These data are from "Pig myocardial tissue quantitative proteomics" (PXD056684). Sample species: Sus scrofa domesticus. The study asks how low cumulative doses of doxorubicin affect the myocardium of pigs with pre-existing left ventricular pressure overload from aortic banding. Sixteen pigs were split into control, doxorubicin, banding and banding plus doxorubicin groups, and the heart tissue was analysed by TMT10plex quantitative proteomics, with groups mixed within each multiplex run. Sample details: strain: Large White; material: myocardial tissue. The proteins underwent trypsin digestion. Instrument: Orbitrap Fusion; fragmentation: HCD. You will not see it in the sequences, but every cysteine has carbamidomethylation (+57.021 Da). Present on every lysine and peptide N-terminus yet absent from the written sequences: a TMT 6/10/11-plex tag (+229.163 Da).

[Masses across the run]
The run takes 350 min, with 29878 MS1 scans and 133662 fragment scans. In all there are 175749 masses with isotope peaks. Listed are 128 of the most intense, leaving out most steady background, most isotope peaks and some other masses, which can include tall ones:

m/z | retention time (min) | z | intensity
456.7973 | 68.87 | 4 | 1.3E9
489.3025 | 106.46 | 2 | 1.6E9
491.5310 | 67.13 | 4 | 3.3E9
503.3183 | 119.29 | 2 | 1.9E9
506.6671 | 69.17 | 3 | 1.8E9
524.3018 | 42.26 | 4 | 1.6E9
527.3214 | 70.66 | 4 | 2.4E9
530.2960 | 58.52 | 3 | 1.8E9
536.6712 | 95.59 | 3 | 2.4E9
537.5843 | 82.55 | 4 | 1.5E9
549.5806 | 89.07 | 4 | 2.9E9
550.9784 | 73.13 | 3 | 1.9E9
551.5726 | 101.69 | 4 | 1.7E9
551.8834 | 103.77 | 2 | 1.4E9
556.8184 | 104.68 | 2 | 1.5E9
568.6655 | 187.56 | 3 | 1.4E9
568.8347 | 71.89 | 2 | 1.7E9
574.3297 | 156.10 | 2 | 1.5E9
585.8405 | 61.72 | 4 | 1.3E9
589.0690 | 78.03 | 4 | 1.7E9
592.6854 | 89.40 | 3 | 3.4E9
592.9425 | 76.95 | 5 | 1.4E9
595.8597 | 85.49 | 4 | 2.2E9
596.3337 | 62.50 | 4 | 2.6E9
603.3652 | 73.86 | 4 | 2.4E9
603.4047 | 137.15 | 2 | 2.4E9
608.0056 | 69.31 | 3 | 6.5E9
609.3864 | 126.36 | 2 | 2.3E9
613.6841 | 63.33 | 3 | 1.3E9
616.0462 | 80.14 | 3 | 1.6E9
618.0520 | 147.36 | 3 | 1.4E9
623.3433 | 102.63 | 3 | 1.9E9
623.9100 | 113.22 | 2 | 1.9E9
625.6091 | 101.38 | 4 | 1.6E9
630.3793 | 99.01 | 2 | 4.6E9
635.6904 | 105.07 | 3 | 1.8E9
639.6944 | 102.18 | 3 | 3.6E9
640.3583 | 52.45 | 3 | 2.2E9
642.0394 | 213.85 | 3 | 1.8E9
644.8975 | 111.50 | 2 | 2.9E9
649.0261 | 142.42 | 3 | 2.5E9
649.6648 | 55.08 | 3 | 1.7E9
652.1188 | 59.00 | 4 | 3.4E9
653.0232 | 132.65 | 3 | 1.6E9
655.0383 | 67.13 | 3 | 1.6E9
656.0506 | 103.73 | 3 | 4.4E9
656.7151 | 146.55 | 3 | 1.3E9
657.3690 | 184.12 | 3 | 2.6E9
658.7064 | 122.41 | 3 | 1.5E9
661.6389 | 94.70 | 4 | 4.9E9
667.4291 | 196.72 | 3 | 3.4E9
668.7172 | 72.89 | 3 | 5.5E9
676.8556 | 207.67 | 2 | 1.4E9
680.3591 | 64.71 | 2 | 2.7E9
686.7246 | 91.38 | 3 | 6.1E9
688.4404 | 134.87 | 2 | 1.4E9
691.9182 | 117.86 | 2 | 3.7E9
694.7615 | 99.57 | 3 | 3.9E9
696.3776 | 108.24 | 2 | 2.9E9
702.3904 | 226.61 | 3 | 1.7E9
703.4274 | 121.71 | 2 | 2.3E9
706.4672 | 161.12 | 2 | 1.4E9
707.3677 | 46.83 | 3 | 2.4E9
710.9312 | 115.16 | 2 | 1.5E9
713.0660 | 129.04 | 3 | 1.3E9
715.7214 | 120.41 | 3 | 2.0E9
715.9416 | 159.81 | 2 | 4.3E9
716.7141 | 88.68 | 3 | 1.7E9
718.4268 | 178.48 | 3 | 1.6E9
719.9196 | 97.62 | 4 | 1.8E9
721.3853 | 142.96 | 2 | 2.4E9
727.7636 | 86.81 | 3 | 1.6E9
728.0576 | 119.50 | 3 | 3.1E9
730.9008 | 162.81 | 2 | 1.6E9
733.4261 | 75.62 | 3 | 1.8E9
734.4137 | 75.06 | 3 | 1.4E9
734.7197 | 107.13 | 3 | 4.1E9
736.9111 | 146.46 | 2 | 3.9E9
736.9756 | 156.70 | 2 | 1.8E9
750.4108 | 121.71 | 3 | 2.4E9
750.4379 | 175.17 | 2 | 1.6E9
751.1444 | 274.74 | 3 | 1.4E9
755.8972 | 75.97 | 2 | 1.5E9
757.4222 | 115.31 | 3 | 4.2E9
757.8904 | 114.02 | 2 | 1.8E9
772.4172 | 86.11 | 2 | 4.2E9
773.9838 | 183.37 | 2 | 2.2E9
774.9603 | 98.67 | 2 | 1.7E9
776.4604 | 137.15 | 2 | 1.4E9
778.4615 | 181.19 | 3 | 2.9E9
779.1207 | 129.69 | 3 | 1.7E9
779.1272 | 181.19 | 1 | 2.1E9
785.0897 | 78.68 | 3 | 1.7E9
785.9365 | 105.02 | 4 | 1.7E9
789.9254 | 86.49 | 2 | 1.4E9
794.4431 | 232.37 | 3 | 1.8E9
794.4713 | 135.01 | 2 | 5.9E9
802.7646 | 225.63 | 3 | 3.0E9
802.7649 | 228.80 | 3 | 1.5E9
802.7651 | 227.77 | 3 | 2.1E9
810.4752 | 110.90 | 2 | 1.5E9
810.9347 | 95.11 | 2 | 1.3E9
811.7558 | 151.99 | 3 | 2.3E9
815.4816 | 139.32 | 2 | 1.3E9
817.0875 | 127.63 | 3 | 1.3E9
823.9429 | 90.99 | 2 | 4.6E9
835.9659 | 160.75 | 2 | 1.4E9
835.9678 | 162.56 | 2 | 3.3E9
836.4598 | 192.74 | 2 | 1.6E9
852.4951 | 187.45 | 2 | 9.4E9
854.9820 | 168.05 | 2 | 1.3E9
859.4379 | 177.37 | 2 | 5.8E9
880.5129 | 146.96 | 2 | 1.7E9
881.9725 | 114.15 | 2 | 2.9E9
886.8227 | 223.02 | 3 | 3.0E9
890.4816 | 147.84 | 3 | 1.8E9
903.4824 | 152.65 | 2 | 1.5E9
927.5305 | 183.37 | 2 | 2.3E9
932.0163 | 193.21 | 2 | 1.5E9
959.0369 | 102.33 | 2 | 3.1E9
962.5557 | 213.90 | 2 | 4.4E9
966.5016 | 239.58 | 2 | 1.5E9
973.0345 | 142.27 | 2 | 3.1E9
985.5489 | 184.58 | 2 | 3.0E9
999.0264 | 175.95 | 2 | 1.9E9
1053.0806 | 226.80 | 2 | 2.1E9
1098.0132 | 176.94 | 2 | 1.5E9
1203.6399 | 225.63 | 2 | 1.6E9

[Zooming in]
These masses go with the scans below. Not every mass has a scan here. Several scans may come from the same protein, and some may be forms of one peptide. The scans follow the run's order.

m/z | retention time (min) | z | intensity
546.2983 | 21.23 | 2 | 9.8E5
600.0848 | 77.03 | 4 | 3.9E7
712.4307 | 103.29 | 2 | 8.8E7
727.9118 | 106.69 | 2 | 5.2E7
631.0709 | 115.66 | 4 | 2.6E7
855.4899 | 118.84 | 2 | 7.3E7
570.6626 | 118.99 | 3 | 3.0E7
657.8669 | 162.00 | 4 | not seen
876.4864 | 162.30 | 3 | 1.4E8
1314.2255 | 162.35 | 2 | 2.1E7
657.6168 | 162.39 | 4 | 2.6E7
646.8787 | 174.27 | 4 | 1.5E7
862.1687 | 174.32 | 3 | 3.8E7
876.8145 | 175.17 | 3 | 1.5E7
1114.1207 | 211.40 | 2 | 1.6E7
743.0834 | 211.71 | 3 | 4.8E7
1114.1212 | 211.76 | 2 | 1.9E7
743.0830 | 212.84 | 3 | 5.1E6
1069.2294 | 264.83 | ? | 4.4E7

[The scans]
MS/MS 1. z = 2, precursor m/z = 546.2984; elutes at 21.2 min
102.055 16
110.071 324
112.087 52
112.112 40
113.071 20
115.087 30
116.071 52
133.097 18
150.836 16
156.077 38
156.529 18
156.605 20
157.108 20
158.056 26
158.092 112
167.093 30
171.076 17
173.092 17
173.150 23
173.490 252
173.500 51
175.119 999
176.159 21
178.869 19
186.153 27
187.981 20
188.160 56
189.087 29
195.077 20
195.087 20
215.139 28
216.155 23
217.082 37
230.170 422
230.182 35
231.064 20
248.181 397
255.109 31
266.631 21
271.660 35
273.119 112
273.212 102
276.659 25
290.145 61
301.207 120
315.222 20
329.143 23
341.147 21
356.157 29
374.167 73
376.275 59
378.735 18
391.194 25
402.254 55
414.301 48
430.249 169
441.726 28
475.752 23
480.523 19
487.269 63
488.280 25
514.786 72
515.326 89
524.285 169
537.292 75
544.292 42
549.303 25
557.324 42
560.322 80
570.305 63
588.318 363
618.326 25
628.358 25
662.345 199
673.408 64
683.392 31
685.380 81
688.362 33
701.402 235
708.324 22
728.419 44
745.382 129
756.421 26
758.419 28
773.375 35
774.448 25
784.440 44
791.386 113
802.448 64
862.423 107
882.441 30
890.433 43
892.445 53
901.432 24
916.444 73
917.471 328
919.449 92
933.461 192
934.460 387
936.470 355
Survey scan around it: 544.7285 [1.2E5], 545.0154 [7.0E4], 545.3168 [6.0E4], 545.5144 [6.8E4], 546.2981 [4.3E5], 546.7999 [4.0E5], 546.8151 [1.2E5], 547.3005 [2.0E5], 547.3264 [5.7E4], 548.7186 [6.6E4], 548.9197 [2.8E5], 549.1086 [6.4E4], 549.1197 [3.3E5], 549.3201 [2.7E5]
Fragment matches:
175.119  y1 +R
290.145  y2 +D
391.194  y3 +T
662.345  y6 +GTL
791.386  y7 +E
301.207  b1 +A
430.249  b2 +E
487.269  b3 +G
588.318  b4 +T
701.402  b5 +L
802.448  b6 +T
917.471  b7 +D
157.108  y1-H2O
158.092  y1-NH3
273.119  y2-NH3
374.167  y3-NH3
773.375  y7-H2O
570.305  b4-H2O
683.392  b5-H2O
784.440  b6-H2O
273.212  a1
402.254  a2
560.322  a4
673.408  a5
537.292  parent-H2O²⁺
189.087  internal TD-CO
215.139  internal TL
217.082  internal TD
102.055  imm(E)
112.087  imm(R-NH3)
230.170  cleaved tag
Putative IDs:
- AEGTLTDR: 99%

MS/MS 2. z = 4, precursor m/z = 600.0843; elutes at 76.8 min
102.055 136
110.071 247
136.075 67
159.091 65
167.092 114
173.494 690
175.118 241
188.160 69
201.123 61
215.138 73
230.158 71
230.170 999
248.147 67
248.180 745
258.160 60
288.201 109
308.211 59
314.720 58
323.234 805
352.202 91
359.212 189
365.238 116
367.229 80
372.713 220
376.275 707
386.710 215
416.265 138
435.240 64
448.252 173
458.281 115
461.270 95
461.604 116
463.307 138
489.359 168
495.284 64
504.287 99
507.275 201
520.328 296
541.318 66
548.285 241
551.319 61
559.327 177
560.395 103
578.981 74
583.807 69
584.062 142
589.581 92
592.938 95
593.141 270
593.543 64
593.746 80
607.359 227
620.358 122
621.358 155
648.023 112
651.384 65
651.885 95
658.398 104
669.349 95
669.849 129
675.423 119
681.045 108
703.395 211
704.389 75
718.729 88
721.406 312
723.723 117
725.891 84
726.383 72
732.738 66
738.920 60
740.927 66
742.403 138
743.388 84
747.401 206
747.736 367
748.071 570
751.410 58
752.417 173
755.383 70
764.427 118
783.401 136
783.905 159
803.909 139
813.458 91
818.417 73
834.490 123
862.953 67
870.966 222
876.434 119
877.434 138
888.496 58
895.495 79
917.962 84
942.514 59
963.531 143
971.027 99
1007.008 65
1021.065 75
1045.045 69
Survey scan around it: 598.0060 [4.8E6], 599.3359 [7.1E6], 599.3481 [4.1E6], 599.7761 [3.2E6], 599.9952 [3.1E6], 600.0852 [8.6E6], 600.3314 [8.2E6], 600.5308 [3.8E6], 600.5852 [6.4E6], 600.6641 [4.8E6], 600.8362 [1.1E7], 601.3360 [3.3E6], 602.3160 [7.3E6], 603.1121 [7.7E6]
Fragment matches:
376.275  y1 +K
323.234  y3²⁺ +LR
416.265  y5²⁺ +AD
651.384  y9²⁺
764.427  y11²⁺ +PE
359.212  b1 +E
258.160  b2²⁺ +R
386.710  b4²⁺ +QE
435.240  b5²⁺ +P
548.285  b7²⁺ +PE
669.349  b9²⁺ +IE
725.891  b10²⁺ +L
783.401  b11²⁺ +D
876.434  b13²⁺ +AD
314.720  y3-NH3²⁺
755.383  b4-NH3
102.055  imm(E)
230.170  cleaved tag
651.885  y9²⁺ M+1
669.849  b9²⁺ M+1
783.905  b11²⁺ M+1
Putative IDs:
- ERQEPPEIELDADLRK with an M+1 precursor: 98%

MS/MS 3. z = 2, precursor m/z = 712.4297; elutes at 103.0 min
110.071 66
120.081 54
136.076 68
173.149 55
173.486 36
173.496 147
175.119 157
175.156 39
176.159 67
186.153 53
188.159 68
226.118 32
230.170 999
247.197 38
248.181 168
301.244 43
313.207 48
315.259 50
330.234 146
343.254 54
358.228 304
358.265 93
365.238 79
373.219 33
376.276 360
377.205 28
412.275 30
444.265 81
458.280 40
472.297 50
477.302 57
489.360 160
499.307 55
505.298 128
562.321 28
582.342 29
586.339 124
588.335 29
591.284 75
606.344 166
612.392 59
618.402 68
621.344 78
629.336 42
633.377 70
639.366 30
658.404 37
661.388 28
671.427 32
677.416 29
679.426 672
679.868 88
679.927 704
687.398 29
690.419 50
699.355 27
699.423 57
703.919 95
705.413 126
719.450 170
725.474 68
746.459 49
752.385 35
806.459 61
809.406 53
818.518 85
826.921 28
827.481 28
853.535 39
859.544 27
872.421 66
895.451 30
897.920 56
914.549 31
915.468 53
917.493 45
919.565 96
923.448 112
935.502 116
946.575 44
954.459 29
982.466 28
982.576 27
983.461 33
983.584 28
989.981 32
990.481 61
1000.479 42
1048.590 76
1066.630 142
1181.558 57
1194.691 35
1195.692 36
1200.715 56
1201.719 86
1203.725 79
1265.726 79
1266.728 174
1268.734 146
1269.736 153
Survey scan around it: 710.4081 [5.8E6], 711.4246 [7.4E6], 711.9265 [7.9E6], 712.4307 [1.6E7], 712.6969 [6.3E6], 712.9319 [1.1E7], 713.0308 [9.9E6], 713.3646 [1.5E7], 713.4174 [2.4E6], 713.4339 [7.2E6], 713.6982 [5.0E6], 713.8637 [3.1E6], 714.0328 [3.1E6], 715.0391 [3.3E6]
Fragment matches:
376.276  y1 +K
489.360  y2 +L
618.402  y3 +E
719.450  y4 +T
818.518  y5 +V
919.565  y6 +T
1066.630  y7 +F
358.228  b1 +Q
505.298  b2 +F
606.344  b3 +T
705.413  b4 +V
806.459  b5 +T
935.502  b6 +E
1048.590  b7 +L
358.265  y1-H2O
588.335  b3-H2O
687.398  b4-H2O
917.493  b6-H2O
330.234  a1
477.302  a2
677.416  a4
703.919  parent-NH3²⁺
120.081  imm(F)
230.170  cleaved tag
Putative IDs:
- QFTVTELK: 99%
Further peaks fit a co-eluting peptide: M(ox)VSLLQEK, charge 2, m/z 711.42; its peaks: y3 633.377, y4 746.459, y5 859.544, y6 946.575

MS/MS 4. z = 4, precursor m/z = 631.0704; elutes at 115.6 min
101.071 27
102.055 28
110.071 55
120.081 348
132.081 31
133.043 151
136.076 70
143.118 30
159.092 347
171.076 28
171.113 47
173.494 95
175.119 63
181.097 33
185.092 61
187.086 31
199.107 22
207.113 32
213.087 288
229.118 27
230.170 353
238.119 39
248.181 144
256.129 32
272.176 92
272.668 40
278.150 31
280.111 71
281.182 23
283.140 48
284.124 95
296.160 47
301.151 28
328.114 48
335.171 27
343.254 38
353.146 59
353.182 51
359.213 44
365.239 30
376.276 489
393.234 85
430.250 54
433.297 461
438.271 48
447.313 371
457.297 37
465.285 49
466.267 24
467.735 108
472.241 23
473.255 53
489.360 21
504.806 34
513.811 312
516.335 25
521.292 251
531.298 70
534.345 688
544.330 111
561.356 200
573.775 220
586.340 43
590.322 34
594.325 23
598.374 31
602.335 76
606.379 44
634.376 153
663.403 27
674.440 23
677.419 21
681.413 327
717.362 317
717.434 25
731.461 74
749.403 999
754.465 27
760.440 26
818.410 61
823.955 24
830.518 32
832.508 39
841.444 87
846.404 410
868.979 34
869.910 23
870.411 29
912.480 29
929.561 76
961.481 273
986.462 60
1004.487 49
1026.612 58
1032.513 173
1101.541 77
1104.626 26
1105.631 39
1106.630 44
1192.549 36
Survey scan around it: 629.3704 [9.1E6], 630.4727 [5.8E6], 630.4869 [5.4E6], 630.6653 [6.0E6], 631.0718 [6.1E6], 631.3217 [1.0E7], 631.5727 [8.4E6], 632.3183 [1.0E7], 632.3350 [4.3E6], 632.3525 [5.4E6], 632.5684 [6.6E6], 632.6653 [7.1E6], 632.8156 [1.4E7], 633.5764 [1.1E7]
Fragment matches:
376.276  y1 +K
433.297  y2 +G
561.356  y3 +Q
281.182  y3²⁺
674.440  y4 +L
731.461  y5 +G
832.508  y6 +T
929.561  y7 +P
465.285  y7²⁺
1026.612  y8 +P
513.811  y8²⁺
359.213  b1 +E
430.250  b2 +A
531.298  b3 +T
602.335  b4 +A
717.362  b5 +D
846.404  b6 +E
544.330  y3-NH3
272.668  y3-NH3²⁺
504.806  y8-H2O²⁺
818.410  a6
238.119  internal PTG-H2O
256.129  internal PTG
278.150  internal TPP-H2O
296.160  internal TPP
353.182  internal PPTG
466.267  internal PPTGL
594.325  internal PPTGLQ
101.071  imm(Q)
102.055  imm(E)
133.043  imm(C(cam))
159.092  imm(W)
230.170  cleaved tag
Putative IDs:
- EATADEWTTCTPPTGLQGK: 99%

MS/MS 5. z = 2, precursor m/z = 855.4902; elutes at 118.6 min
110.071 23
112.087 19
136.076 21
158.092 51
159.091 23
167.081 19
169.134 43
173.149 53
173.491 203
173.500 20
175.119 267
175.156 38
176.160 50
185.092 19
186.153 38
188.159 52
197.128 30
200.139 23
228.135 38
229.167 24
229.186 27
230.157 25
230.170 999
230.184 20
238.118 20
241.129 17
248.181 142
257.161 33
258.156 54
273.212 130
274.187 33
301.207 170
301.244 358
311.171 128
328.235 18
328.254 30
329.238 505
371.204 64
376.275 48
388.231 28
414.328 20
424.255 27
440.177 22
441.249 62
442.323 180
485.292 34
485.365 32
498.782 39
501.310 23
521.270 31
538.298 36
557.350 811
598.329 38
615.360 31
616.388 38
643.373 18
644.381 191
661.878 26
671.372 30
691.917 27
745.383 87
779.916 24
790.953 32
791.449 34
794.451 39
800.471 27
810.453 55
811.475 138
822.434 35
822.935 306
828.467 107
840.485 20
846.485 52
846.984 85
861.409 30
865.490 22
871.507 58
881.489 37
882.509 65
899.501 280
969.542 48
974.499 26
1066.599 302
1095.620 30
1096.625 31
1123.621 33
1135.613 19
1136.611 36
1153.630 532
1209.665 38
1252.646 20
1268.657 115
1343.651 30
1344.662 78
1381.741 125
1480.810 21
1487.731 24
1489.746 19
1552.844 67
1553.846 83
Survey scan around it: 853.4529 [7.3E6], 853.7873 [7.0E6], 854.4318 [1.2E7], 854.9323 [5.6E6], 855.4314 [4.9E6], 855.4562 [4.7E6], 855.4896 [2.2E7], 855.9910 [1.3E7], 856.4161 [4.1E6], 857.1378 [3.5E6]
Fragment matches:
175.119  y1 +R
274.187  y2 +V
388.231  y3 +N
501.310  y4 +L
615.360  y5 +N
811.475  y7 +PV
882.509  y8 +A
969.542  y9 +S
1066.599  y10 +P
1153.630  y11 +S
1268.657  y12 +D
1381.741  y13 +L
329.238  b1 +V
442.323  b2 +L
557.350  b3 +D
644.381  b4 +S
828.467  b6 +PS
899.501  b7 +A
1095.620  b9 +PV
1209.665  b10 +N
158.092  y1-NH3
257.161  y2-NH3
371.204  y3-NH3
598.329  y5-NH3
794.451  y7-NH3
865.490  y8-NH3
1135.613  y11-H2O
1136.611  y11-NH3
810.453  b6-H2O
881.489  b7-H2O
301.244  a1
414.328  a2
616.388  a4
800.471  a6
871.507  a7
846.485  parent-H2O²⁺
846.984  parent-NH3²⁺
167.081  internal SP-H2O
169.134  internal PV-CO
185.092  internal SP
197.128  internal PV
200.139  internal NL-CO
228.135  internal NL
311.171  internal PVN
424.255  internal PVNL
538.298  internal PVNLN
112.087  imm(R-NH3)
230.170  cleaved tag
1096.625  b9 M+1
Putative IDs:
- VLDSPSAPVNLNVR: 99%

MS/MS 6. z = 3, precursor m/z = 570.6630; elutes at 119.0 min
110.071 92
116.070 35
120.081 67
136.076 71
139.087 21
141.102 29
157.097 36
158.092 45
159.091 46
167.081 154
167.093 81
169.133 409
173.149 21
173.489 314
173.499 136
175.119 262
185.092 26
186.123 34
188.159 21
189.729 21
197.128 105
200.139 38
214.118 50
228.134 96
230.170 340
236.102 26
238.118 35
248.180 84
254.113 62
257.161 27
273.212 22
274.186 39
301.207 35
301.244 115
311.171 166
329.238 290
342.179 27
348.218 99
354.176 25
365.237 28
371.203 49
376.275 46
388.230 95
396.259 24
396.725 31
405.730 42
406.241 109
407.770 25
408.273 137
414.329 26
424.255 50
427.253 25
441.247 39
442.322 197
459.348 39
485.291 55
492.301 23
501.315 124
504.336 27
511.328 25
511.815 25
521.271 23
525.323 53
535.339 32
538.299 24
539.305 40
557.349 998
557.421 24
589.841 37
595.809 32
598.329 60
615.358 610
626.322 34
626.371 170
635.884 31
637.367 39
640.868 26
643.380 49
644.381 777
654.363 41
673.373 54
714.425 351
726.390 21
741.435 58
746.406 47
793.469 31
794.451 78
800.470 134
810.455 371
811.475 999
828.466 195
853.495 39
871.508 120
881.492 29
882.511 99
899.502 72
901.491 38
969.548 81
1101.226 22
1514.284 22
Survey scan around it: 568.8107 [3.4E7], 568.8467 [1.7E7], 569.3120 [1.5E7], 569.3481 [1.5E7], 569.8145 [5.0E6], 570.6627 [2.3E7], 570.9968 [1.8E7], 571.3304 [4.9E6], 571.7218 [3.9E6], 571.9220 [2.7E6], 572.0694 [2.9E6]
The same neutral mass as scan 5, in a different charge state and at about the same time. Shared peaks include that scan's y1, y2, y3, y4, y5, y7, y8 and y9.
Fragment matches:
175.119  y1 +R
274.186  y2 +V
388.230  y3 +N
501.315  y4 +L
615.358  y5 +N
714.425  y6 +V
811.475  y7 +P
406.241  y7²⁺
882.511  y8 +A
969.548  y9 +S
329.238  b1 +V
442.322  b2 +L
557.349  b3 +D
644.381  b4 +S
741.435  b5 +P
828.466  b6 +S
899.502  b7 +A
158.092  y1-NH3
257.161  y2-NH3
371.203  y3-NH3
598.329  y5-NH3
794.451  y7-NH3
626.322  y12-NH3²⁺
626.371  b4-H2O
810.455  b6-H2O
881.492  b7-H2O
301.244  a1
414.329  a2
800.470  a6
871.508  a7
157.097  internal SP-CO
167.081  internal SP-H2O
169.133  internal PV-CO
185.092  internal SP
186.123  internal VN-CO
197.128  internal PV
200.139  internal NL-CO
214.118  internal VN
228.134  internal NL
311.171  internal PVN
342.179  internal NLN
424.255  internal PVNL
441.247  internal VNLN
538.299  internal PVNLN
637.367  internal PVNLNV
230.170  cleaved tag
Putative IDs:
- VLDSPSAPVNLNVR: 99%

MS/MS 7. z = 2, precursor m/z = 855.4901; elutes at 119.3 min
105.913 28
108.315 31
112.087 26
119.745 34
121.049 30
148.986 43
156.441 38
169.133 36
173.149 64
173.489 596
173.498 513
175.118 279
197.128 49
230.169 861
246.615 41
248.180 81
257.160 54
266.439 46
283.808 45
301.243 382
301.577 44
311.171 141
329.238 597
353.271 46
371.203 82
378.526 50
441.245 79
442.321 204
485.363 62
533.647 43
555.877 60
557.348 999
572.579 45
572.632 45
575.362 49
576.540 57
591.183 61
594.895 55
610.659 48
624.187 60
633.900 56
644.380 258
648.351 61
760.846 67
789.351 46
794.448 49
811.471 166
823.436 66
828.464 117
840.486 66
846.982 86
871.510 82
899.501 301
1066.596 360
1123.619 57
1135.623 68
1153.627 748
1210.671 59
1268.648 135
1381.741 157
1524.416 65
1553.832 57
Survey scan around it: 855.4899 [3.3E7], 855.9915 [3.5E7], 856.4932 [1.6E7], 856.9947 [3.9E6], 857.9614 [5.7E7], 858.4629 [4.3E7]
The same precursor as scan 5. The peaks in common include scan 5's b6, b7, y1, y7, y10, y11, y12 and y13.
Fragment matches:
175.118  y1 +R
811.471  y7
1066.596  y10 +PSA
1153.627  y11 +S
1268.648  y12 +D
1381.741  y13 +L
329.238  b1 +V
442.321  b2 +L
557.348  b3 +D
644.380  b4 +S
828.464  b6 +PS
899.501  b7 +A
257.160  y2-NH3
371.203  y3-NH3
794.448  y7-NH3
1135.623  y11-H2O
301.243  a1
871.510  a7
846.982  parent-NH3²⁺
169.133  internal PV-CO
197.128  internal PV
311.171  internal PVN
441.245  internal VNLN
112.087  imm(R-NH3)
230.169  cleaved tag
Putative IDs:
- VLDSPSAPVNLNVR: 99%

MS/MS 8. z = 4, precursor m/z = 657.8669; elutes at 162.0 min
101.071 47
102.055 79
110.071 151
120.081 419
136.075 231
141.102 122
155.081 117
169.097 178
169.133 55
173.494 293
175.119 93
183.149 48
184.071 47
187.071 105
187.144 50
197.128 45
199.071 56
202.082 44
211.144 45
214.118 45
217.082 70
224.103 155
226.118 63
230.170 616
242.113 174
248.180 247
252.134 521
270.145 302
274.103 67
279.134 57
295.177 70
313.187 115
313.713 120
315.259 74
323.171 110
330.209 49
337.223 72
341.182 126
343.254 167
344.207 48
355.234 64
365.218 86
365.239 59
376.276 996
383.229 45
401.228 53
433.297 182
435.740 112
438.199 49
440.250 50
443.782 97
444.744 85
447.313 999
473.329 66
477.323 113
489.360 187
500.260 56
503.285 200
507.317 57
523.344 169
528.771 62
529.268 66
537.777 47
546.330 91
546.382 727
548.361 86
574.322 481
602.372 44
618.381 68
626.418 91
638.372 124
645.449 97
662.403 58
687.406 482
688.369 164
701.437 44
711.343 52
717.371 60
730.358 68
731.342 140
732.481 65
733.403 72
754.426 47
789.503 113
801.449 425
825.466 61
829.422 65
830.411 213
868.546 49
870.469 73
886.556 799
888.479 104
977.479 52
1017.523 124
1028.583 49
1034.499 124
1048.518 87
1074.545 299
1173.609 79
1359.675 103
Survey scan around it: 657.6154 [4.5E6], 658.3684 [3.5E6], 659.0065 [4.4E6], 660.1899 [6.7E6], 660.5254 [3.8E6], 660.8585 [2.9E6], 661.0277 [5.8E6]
Fragment matches:
376.276  y1 +K
447.313  y2 +A
546.382  y3 +V
645.449  y4 +V
732.481  y5 +S
789.503  y6 +G
886.556  y7 +P
443.782  y7²⁺
343.254  b1 +I
503.285  b2 +C
574.322  b3 +A
687.406  b4 +I
801.449  b5 +N
888.479  b6 +S
1017.523  b7 +E
1074.545  b8 +G
1173.609  b9 +V
1359.675  b11 +GE
868.546  y7-H2O
870.469  b6-H2O
315.259  a1
546.330  a3
141.102  internal PA-CO
155.081  internal PG
169.097  internal PA
183.149  internal IP-CO
184.071  internal NS-H2O
187.071  internal EG
199.071  internal SE-H2O
202.082  internal NS
211.144  internal IP
214.118  internal GVG
217.082  internal SE
224.103  internal PGS-H2O
242.113  internal PGS
252.134  internal PAT-H2O
270.145  internal PAT
274.103  internal SEG
341.182  internal PGSV
383.229  internal PATI
440.250  internal PGSVV
102.055  imm(E)
230.170  cleaved tag
Putative IDs:
- ICAINSEGVGEPATIPGSVVAK with an M+1 precursor: 99%

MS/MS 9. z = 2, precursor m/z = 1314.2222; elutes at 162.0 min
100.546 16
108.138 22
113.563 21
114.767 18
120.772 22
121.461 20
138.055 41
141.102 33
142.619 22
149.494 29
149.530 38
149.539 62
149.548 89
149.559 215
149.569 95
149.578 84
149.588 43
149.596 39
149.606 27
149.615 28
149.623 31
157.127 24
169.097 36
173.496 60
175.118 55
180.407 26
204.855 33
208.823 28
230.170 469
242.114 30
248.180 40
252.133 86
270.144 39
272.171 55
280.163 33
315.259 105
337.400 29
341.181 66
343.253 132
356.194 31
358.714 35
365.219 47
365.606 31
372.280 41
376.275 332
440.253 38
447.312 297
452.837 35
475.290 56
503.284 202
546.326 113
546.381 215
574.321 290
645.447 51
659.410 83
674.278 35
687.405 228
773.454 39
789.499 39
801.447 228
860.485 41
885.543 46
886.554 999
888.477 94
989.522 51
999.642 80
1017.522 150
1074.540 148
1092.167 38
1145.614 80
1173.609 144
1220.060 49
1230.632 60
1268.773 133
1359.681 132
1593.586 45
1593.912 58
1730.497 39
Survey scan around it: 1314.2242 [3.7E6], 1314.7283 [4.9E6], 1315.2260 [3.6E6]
Fragment matches:
376.275  y1 +K
447.312  y2 +A
546.381  y3 +V
645.447  y4 +V
789.499  y6 +GS
886.554  y7 +P
999.642  y8 +I
1268.773  y11 +PAT
343.253  b1 +I
503.284  b2 +C
574.321  b3 +A
687.405  b4 +I
801.447  b5 +N
888.477  b6 +S
1017.522  b7 +E
1074.540  b8 +G
1173.609  b9 +V
1230.632  b10 +G
1359.681  b11 +E
1593.912  y15-NH3
315.259  a1
475.290  a2
546.326  a3
659.410  a4
773.454  a5
860.485  a6
989.522  a7
1145.614  a9
141.102  internal PA-CO
169.097  internal PA
242.114  internal PGS
252.133  internal PAT-H2O
270.144  internal PAT
341.181  internal PGSV
440.253  internal PGSVV
230.170  cleaved tag
Putative IDs:
- ICAINSEGVGEPATIPGSVVAK: 99%

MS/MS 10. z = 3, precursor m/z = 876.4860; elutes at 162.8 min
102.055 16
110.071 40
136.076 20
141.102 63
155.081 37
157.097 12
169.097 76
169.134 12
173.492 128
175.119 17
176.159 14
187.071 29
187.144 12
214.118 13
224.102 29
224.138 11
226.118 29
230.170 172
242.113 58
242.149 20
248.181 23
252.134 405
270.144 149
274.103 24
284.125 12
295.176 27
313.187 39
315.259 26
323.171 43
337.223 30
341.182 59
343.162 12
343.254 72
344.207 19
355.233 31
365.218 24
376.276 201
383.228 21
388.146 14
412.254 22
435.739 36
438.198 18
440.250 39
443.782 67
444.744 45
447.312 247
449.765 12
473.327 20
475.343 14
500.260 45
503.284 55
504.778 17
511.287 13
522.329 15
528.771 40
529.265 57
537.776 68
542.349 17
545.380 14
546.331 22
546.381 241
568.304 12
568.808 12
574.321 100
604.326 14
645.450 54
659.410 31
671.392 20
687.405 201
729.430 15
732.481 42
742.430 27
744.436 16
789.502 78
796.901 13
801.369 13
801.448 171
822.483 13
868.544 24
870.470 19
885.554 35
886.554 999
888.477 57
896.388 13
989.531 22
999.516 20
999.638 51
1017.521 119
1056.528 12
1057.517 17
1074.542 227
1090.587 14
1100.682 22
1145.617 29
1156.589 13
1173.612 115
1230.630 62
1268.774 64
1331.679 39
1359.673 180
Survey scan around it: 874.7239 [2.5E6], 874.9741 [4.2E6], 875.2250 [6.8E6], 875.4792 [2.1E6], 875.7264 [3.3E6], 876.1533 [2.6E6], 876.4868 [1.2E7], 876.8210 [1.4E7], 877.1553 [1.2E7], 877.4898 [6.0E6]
The same neutral mass as scan 9, at another charge. Shared peaks include scan 9's y1, y2, y3, y4, y6, y7, y8 and y11.
Fragment matches:
376.276  y1 +K
447.312  y2 +A
546.381  y3 +V
645.450  y4 +V
732.481  y5 +S
789.502  y6 +G
886.554  y7 +P
443.782  y7²⁺
999.638  y8 +I
1100.682  y9 +T
1268.774  y11 +PA
343.254  b1 +I
503.284  b2 +C
574.321  b3 +A
687.405  b4 +I
801.448  b5 +N
888.477  b6 +S
1017.521  b7 +E
1074.542  b8 +G
1173.612  b9 +V
1230.630  b10 +G
1359.673  b11 +E
868.544  y7-H2O
999.516  b7-H2O
1056.528  b8-H2O
1057.517  b8-NH3
1156.589  b9-NH3
315.259  a1
546.331  a3
659.410  a4
989.531  a7
1145.617  a9
1331.679  a11
141.102  internal PA-CO
155.081  internal PG
157.097  internal GV
169.097  internal PA
187.071  internal EG
214.118  internal GVG
224.102  internal PGS-H2O
242.113  internal PGS
252.134  internal PAT-H2O
270.144  internal PAT
274.103  internal SEG
284.125  internal GEP
341.182  internal PGSV
343.162  internal EGVG
383.228  internal PATI
388.146  internal NSEG
440.250  internal PGSVV
511.287  internal PGSVVA
102.055  imm(E)
230.170  cleaved tag
Putative IDs:
- ICAINSEGVGEPATIPGSVVAK: 99%

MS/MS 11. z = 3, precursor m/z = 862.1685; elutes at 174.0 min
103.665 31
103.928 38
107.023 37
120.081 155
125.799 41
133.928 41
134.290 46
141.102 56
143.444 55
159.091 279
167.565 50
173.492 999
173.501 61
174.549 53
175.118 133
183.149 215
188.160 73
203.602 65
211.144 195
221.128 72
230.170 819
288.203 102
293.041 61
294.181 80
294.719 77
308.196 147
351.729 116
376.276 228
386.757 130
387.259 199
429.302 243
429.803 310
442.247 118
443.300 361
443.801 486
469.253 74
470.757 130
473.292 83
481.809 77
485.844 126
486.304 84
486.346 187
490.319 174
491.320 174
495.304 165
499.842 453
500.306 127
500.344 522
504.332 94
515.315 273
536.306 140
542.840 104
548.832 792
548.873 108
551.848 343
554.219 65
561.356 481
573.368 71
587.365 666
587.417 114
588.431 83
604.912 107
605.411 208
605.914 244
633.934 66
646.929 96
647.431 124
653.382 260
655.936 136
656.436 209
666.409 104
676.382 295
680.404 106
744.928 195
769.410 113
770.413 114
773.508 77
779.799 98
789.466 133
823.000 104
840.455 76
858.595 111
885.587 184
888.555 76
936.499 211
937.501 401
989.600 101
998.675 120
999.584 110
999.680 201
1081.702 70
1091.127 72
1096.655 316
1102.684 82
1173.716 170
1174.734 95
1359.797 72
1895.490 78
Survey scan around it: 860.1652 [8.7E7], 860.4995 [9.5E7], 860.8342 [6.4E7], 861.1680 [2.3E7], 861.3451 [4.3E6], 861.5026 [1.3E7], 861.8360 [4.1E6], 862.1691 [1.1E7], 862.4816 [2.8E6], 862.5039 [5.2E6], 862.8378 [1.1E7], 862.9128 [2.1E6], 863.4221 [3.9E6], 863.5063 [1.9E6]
Fragment matches:
376.276  y1 +K
504.332  y3 +GA
561.356  y4 +G
676.382  y5 +D
789.466  y6 +I
500.306  y8²⁺ +PL
1096.655  y9 +P
548.832  y9²⁺
351.729  b2²⁺ +KD
888.555  b4 +SV
989.600  b5 +T
495.304  b5²⁺
1102.684  b6 +L
551.848  b6²⁺
1173.716  b7 +A
587.365  b7²⁺
1359.797  b8 +W
680.404  b8²⁺
744.928  b9²⁺ +E
429.302  y2-H2O
840.455  y14-NH3²⁺
486.304  b5-H2O²⁺
542.840  b6-H2O²⁺
308.196  internal PPL
536.306  internal PPLID
159.091  imm(W)
230.170  cleaved tag
Putative IDs:
- KDSVTLAWEPPLIDGGAK: 99%

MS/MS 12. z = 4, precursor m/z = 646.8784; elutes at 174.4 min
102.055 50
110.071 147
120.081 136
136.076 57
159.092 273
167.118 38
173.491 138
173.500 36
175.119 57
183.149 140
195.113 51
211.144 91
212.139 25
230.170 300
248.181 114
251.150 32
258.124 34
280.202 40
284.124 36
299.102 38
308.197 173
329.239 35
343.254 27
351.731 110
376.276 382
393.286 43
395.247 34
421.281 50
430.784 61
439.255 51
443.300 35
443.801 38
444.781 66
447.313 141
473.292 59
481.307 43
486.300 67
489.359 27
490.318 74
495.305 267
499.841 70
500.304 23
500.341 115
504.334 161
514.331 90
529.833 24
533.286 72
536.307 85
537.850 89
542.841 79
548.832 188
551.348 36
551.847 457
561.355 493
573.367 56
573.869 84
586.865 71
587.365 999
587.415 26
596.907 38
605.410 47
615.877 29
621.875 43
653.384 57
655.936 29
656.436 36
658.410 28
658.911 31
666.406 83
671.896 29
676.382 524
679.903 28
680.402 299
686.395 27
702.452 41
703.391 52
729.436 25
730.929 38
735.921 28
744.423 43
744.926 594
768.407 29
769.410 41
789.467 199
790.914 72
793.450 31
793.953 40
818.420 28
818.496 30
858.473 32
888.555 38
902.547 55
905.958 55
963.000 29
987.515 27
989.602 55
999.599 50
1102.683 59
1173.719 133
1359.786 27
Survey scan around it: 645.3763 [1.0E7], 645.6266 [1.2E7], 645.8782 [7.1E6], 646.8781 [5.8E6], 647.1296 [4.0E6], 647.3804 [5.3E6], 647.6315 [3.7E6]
Same neutral mass as scan 11, in a different charge state and at about the same time. The peaks in common include that scan's b9²⁺, y1, y3, y4, y5, y6, y8²⁺ and y9²⁺.
Fragment matches:
376.276  y1 +K
447.313  y2 +A
504.334  y3 +G
561.355  y4 +G
676.382  y5 +D
789.467  y6 +I
902.547  y7 +L
999.599  y8 +P
500.304  y8²⁺
548.832  y9²⁺ +P
702.452  b2 +KD
351.731  b2²⁺
395.247  b3²⁺ +S
888.555  b4 +V
444.781  b4²⁺
989.602  b5 +T
495.305  b5²⁺
1102.683  b6 +L
551.847  b6²⁺
1173.719  b7 +A
587.365  b7²⁺
680.402  b8²⁺ +W
744.926  b9²⁺ +E
793.450  b10²⁺ +P
486.300  b5-H2O²⁺
542.841  b6-H2O²⁺
671.896  b8-NH3²⁺
735.921  b9-H2O²⁺
167.118  internal PP-CO
183.149  internal PL-CO
195.113  internal PP
211.144  internal PL
258.124  internal AW
308.197  internal PPL
421.281  internal PPLI
439.255  internal PLID
536.307  internal PPLID
102.055  imm(E)
159.092  imm(W)
230.170  cleaved tag
793.953  b10²⁺ M+1
Putative IDs:
- KDSVTLAWEPPLIDGGAK: 99%

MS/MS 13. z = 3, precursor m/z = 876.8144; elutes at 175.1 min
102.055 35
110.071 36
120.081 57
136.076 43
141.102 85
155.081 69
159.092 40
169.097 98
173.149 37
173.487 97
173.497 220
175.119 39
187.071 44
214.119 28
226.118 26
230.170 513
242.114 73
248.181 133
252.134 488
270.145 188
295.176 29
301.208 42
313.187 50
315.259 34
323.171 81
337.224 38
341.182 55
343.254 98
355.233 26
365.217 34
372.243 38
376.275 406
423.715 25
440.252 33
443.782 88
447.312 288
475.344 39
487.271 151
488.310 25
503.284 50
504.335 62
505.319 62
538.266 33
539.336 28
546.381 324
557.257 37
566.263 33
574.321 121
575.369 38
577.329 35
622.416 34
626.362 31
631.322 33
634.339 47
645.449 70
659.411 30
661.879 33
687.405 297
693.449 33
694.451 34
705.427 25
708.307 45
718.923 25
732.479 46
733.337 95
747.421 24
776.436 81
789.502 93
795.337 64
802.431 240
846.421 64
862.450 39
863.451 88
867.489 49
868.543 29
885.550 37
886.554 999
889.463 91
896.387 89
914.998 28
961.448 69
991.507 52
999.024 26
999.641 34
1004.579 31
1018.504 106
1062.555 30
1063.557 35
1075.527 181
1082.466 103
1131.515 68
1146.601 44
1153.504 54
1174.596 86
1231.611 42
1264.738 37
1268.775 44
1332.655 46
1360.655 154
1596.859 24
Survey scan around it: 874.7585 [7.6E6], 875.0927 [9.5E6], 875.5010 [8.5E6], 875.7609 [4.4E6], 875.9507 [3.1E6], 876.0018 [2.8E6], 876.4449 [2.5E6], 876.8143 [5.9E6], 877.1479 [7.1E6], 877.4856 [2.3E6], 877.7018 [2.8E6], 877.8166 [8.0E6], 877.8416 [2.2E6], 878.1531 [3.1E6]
Compared with scan 10, the neutral mass is about 0.99 Da heavier. The peaks in common include scan 10's y3, y4, y5, y6, y7, y7²⁺, y8 and y11. Moved by the same mass: scan 10's b5 to 802.431, b6 to 889.463, b7 to 1018.504, b8 to 1075.527, b9 to 1174.596.
Fragment matches:
376.275  y1 +K
447.312  y2 +A
546.381  y3 +V
645.449  y4 +V
732.479  y5 +S
789.502  y6 +G
886.554  y7 +P
443.782  y7²⁺
999.641  y8 +I
1268.775  y11 +PAT
343.254  b1 +I
503.284  b2 +C
574.321  b3 +A
687.405  b4 +I
802.431  b5 +N(deam)
889.463  b6 +S
1018.504  b7 +E
1075.527  b8 +G
1174.596  b9 +V
1231.611  b10 +G
1360.655  b11 +E
868.543  y7-H2O
718.923  y13-H2O²⁺
315.259  a1
659.411  a4
1146.601  a9
141.102  internal PA-CO
155.081  internal PG
169.097  internal PA
187.071  internal EG
214.119  internal GVG
242.114  internal PGS
252.134  internal PAT-H2O
270.145  internal PAT
341.182  internal PGSV
440.252  internal PGSVV
102.055  imm(E)
230.170  cleaved tag
Putative IDs:
- ICAIN(deam)SEGVGEPATIPGSVVAK: 99%

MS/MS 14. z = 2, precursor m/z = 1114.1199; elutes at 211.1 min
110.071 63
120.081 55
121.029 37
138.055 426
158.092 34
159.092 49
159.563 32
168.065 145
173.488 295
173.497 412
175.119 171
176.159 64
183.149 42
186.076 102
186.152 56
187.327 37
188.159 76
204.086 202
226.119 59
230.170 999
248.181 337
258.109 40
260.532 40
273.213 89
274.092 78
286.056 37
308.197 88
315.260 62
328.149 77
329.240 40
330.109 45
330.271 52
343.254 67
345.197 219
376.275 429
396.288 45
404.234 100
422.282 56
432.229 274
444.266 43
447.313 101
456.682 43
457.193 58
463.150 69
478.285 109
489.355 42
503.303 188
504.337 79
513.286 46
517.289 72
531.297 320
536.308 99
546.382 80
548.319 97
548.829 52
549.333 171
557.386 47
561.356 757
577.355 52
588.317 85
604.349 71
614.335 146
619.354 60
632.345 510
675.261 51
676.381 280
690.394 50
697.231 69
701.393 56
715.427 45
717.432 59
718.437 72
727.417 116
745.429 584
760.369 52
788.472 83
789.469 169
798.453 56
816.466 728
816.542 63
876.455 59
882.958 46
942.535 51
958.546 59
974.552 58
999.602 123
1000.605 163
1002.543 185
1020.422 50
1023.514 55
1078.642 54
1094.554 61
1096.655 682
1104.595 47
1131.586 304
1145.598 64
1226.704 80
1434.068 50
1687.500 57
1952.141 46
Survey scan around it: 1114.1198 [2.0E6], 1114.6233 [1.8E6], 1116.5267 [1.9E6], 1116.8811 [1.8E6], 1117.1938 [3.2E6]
Compared with scan 11, this peptide measures about 357.26 Da lighter. Shared peaks include scan 11's y1, y3, y4, y5, y6, y9 and y9²⁺. Moved by the same mass: that scan's b4 to 531.297 (b3 here), b5 to 632.345 (b4 here), b6 to 745.429 (b5 here), b7 to 816.466 (b6 here), b8 to 1002.543 (b7 here).
Fragment matches:
376.275  y1 +K
447.313  y2 +A
504.337  y3 +G
561.356  y4 +G
676.381  y5 +D
789.469  y6 +I
999.602  y8 +PL
1096.655  y9 +P
548.829  y9²⁺
798.453  y13²⁺
345.197  b1 +D
432.229  b2 +S
531.297  b3 +V
632.345  b4 +T
745.429  b5 +L
816.466  b6 +A
1002.543  b7 +W
1131.586  b8 +E
1078.642  y9-H2O
604.349  y10-H2O²⁺
513.286  b3-H2O
614.335  b4-H2O
727.417  b5-H2O
404.234  a2
503.303  a3
717.432  a5
788.472  a6
974.552  a7
308.197  internal PPL
536.308  internal PPLID
159.092  imm(W)
230.170  cleaved tag
Putative IDs:
- DSVTLAWEPPLIDGGAK: 99%

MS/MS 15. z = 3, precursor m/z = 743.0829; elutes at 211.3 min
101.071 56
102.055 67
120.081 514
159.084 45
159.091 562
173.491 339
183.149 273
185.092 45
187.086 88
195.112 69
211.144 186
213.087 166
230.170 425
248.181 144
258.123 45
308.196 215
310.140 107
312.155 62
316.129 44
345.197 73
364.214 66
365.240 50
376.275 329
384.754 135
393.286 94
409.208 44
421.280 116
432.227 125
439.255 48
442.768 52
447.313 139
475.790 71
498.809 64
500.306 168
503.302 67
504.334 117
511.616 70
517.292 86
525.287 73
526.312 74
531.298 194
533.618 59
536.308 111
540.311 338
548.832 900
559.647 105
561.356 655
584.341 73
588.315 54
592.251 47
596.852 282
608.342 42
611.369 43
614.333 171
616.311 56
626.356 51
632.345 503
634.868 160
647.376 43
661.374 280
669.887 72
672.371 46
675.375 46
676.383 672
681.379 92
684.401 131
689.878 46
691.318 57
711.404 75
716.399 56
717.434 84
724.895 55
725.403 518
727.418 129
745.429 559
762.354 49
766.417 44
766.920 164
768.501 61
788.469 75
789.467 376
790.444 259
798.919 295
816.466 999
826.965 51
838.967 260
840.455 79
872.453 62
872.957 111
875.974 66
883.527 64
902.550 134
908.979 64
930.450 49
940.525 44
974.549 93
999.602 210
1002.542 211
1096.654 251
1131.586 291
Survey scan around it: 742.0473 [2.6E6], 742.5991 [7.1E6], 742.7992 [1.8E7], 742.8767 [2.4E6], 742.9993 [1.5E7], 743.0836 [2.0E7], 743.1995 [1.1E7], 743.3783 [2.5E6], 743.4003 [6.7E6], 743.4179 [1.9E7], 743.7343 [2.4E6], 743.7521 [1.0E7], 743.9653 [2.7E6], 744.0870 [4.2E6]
Same neutral mass as scan 14, at another charge and at about the same time. The peaks in common include that scan's y2, y3, y4, y5, y6, y8, y9 and y9²⁺.
Fragment matches:
376.275  y1 +K
447.313  y2 +A
504.334  y3 +G
561.356  y4 +G
676.383  y5 +D
789.467  y6 +I
902.550  y7 +L
999.602  y8 +P
500.306  y8²⁺
1096.654  y9 +P
548.832  y9²⁺
345.197  b1 +D
432.227  b2 +S
531.298  b3 +V
632.345  b4 +T
745.429  b5 +L
816.466  b6 +A
1002.542  b7 +W
1131.586  b8 +E
442.768  y7-H2O²⁺
840.455  y14-NH3²⁺
614.333  b4-H2O
727.418  b5-H2O
503.302  a3
717.434  a5
788.469  a6
974.549  a7
183.149  internal PL-CO
195.112  internal PP
211.144  internal PL
258.123  internal AW
308.196  internal PPL
316.129  internal WE
421.280  internal PPLI
439.255  internal PLID
536.308  internal PPLID
102.055  imm(E)
159.091  imm(W)
230.170  cleaved tag
Putative IDs:
- DSVTLAWEPPLIDGGAK: 99%

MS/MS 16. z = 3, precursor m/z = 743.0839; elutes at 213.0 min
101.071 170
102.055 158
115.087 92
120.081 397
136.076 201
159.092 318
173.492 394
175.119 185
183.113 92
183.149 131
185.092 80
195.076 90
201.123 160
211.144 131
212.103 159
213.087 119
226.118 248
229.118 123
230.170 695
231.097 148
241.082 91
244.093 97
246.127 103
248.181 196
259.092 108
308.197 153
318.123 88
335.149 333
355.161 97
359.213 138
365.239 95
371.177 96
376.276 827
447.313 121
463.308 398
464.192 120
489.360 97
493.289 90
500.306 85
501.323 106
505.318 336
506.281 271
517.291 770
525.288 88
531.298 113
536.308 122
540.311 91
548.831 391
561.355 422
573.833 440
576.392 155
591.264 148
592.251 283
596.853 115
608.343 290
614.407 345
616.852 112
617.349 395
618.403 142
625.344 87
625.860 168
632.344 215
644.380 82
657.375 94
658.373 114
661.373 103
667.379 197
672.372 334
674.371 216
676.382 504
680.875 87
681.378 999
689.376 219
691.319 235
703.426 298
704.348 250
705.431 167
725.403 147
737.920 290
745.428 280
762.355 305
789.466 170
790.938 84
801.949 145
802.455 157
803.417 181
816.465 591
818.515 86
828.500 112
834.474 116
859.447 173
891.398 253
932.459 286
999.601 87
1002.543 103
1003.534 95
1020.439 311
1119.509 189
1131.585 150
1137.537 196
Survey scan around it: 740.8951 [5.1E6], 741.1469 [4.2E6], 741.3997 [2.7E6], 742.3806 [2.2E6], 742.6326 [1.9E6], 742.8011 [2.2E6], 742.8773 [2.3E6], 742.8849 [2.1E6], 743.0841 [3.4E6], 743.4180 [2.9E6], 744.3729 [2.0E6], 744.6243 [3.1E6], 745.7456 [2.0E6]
Same precursor as scan 15, but 2 min later. The peaks in common include scan 15's y1, y2, y4, y5, y6, y8, y8²⁺ and y9²⁺.
Fragment matches:
376.276  y1 +K
447.313  y2 +A
561.355  y4 +GG
676.382  y5 +D
789.466  y6 +I
999.601  y8 +PL
500.306  y8²⁺
548.831  y9²⁺ +P
531.298  b3 +DSV
632.344  b4 +T
745.428  b5 +L
816.465  b6 +A
1002.543  b7 +W
1131.585  b8 +E
658.373  y5-H2O
308.197  internal PPL
536.308  internal PPLID
102.055  imm(E)
159.092  imm(W)
230.170  cleaved tag
Putative IDs:
- DSVTLAWEPPLIDGGAK: 99%
Further peaks fit a co-eluting peptide: EFPAGQYDPQTGAGLVCIEELSK, charge 4, m/z 742.63; its peaks: y2 463.308, b2 506.281, y3 576.392, b4 674.371, y4 705.431, y5 834.474, b6 859.447, b8 1137.537

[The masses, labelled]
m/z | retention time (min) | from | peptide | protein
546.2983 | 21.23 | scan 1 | AEGTLTDR | Titin (A0A8D1CN76)
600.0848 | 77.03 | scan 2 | ERQEPPEIELDADLRK with an M+1 precursor | Titin (A0A8D1CN76)
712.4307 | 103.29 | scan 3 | QFTVTELK | Titin (A0A8D1CN76)
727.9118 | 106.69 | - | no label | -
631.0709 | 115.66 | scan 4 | EATADEWTTCTPPTGLQGK | Titin (A0A8D1CN76)
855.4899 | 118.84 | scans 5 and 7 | VLDSPSAPVNLNVR | Titin (A0A8D1CN76)
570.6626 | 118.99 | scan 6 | VLDSPSAPVNLNVR | Titin (A0A8D1CN76)
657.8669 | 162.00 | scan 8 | ICAINSEGVGEPATIPGSVVAK with an M+1 precursor | Titin (A0A8D1CN76)
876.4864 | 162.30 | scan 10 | ICAINSEGVGEPATIPGSVVAK | Titin (A0A8D1CN76)
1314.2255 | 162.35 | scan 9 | ICAINSEGVGEPATIPGSVVAK | Titin (A0A8D1CN76)
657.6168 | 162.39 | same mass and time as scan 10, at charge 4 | ICAINSEGVGEPATIPGSVVAK | Titin (A0A8D1CN76)
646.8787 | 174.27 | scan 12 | KDSVTLAWEPPLIDGGAK | Titin (A0A8D1CN76)
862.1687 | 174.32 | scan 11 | KDSVTLAWEPPLIDGGAK | Titin (A0A8D1CN76)
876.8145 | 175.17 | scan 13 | ICAIN(deam)SEGVGEPATIPGSVVAK | Titin (A0A8D1CN76)
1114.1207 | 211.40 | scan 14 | DSVTLAWEPPLIDGGAK | Titin (A0A8D1CN76)
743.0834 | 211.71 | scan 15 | DSVTLAWEPPLIDGGAK | Titin (A0A8D1CN76)
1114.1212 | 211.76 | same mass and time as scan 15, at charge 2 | DSVTLAWEPPLIDGGAK | Titin (A0A8D1CN76)
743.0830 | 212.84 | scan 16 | DSVTLAWEPPLIDGGAK | Titin (A0A8D1CN76)
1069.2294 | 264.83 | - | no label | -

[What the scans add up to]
- Scans 1, 2, 3, 4, 5, 6, 7, 8, 9, 10, 11, 12, 13, 14, 15 and 16: 8 peptides of Titin (A0A8D1CN76). These scans cover residues 18640-18666, 18675-18712, 18741-18748, 18792-18805 and 18809-18826 of its 27023 residues.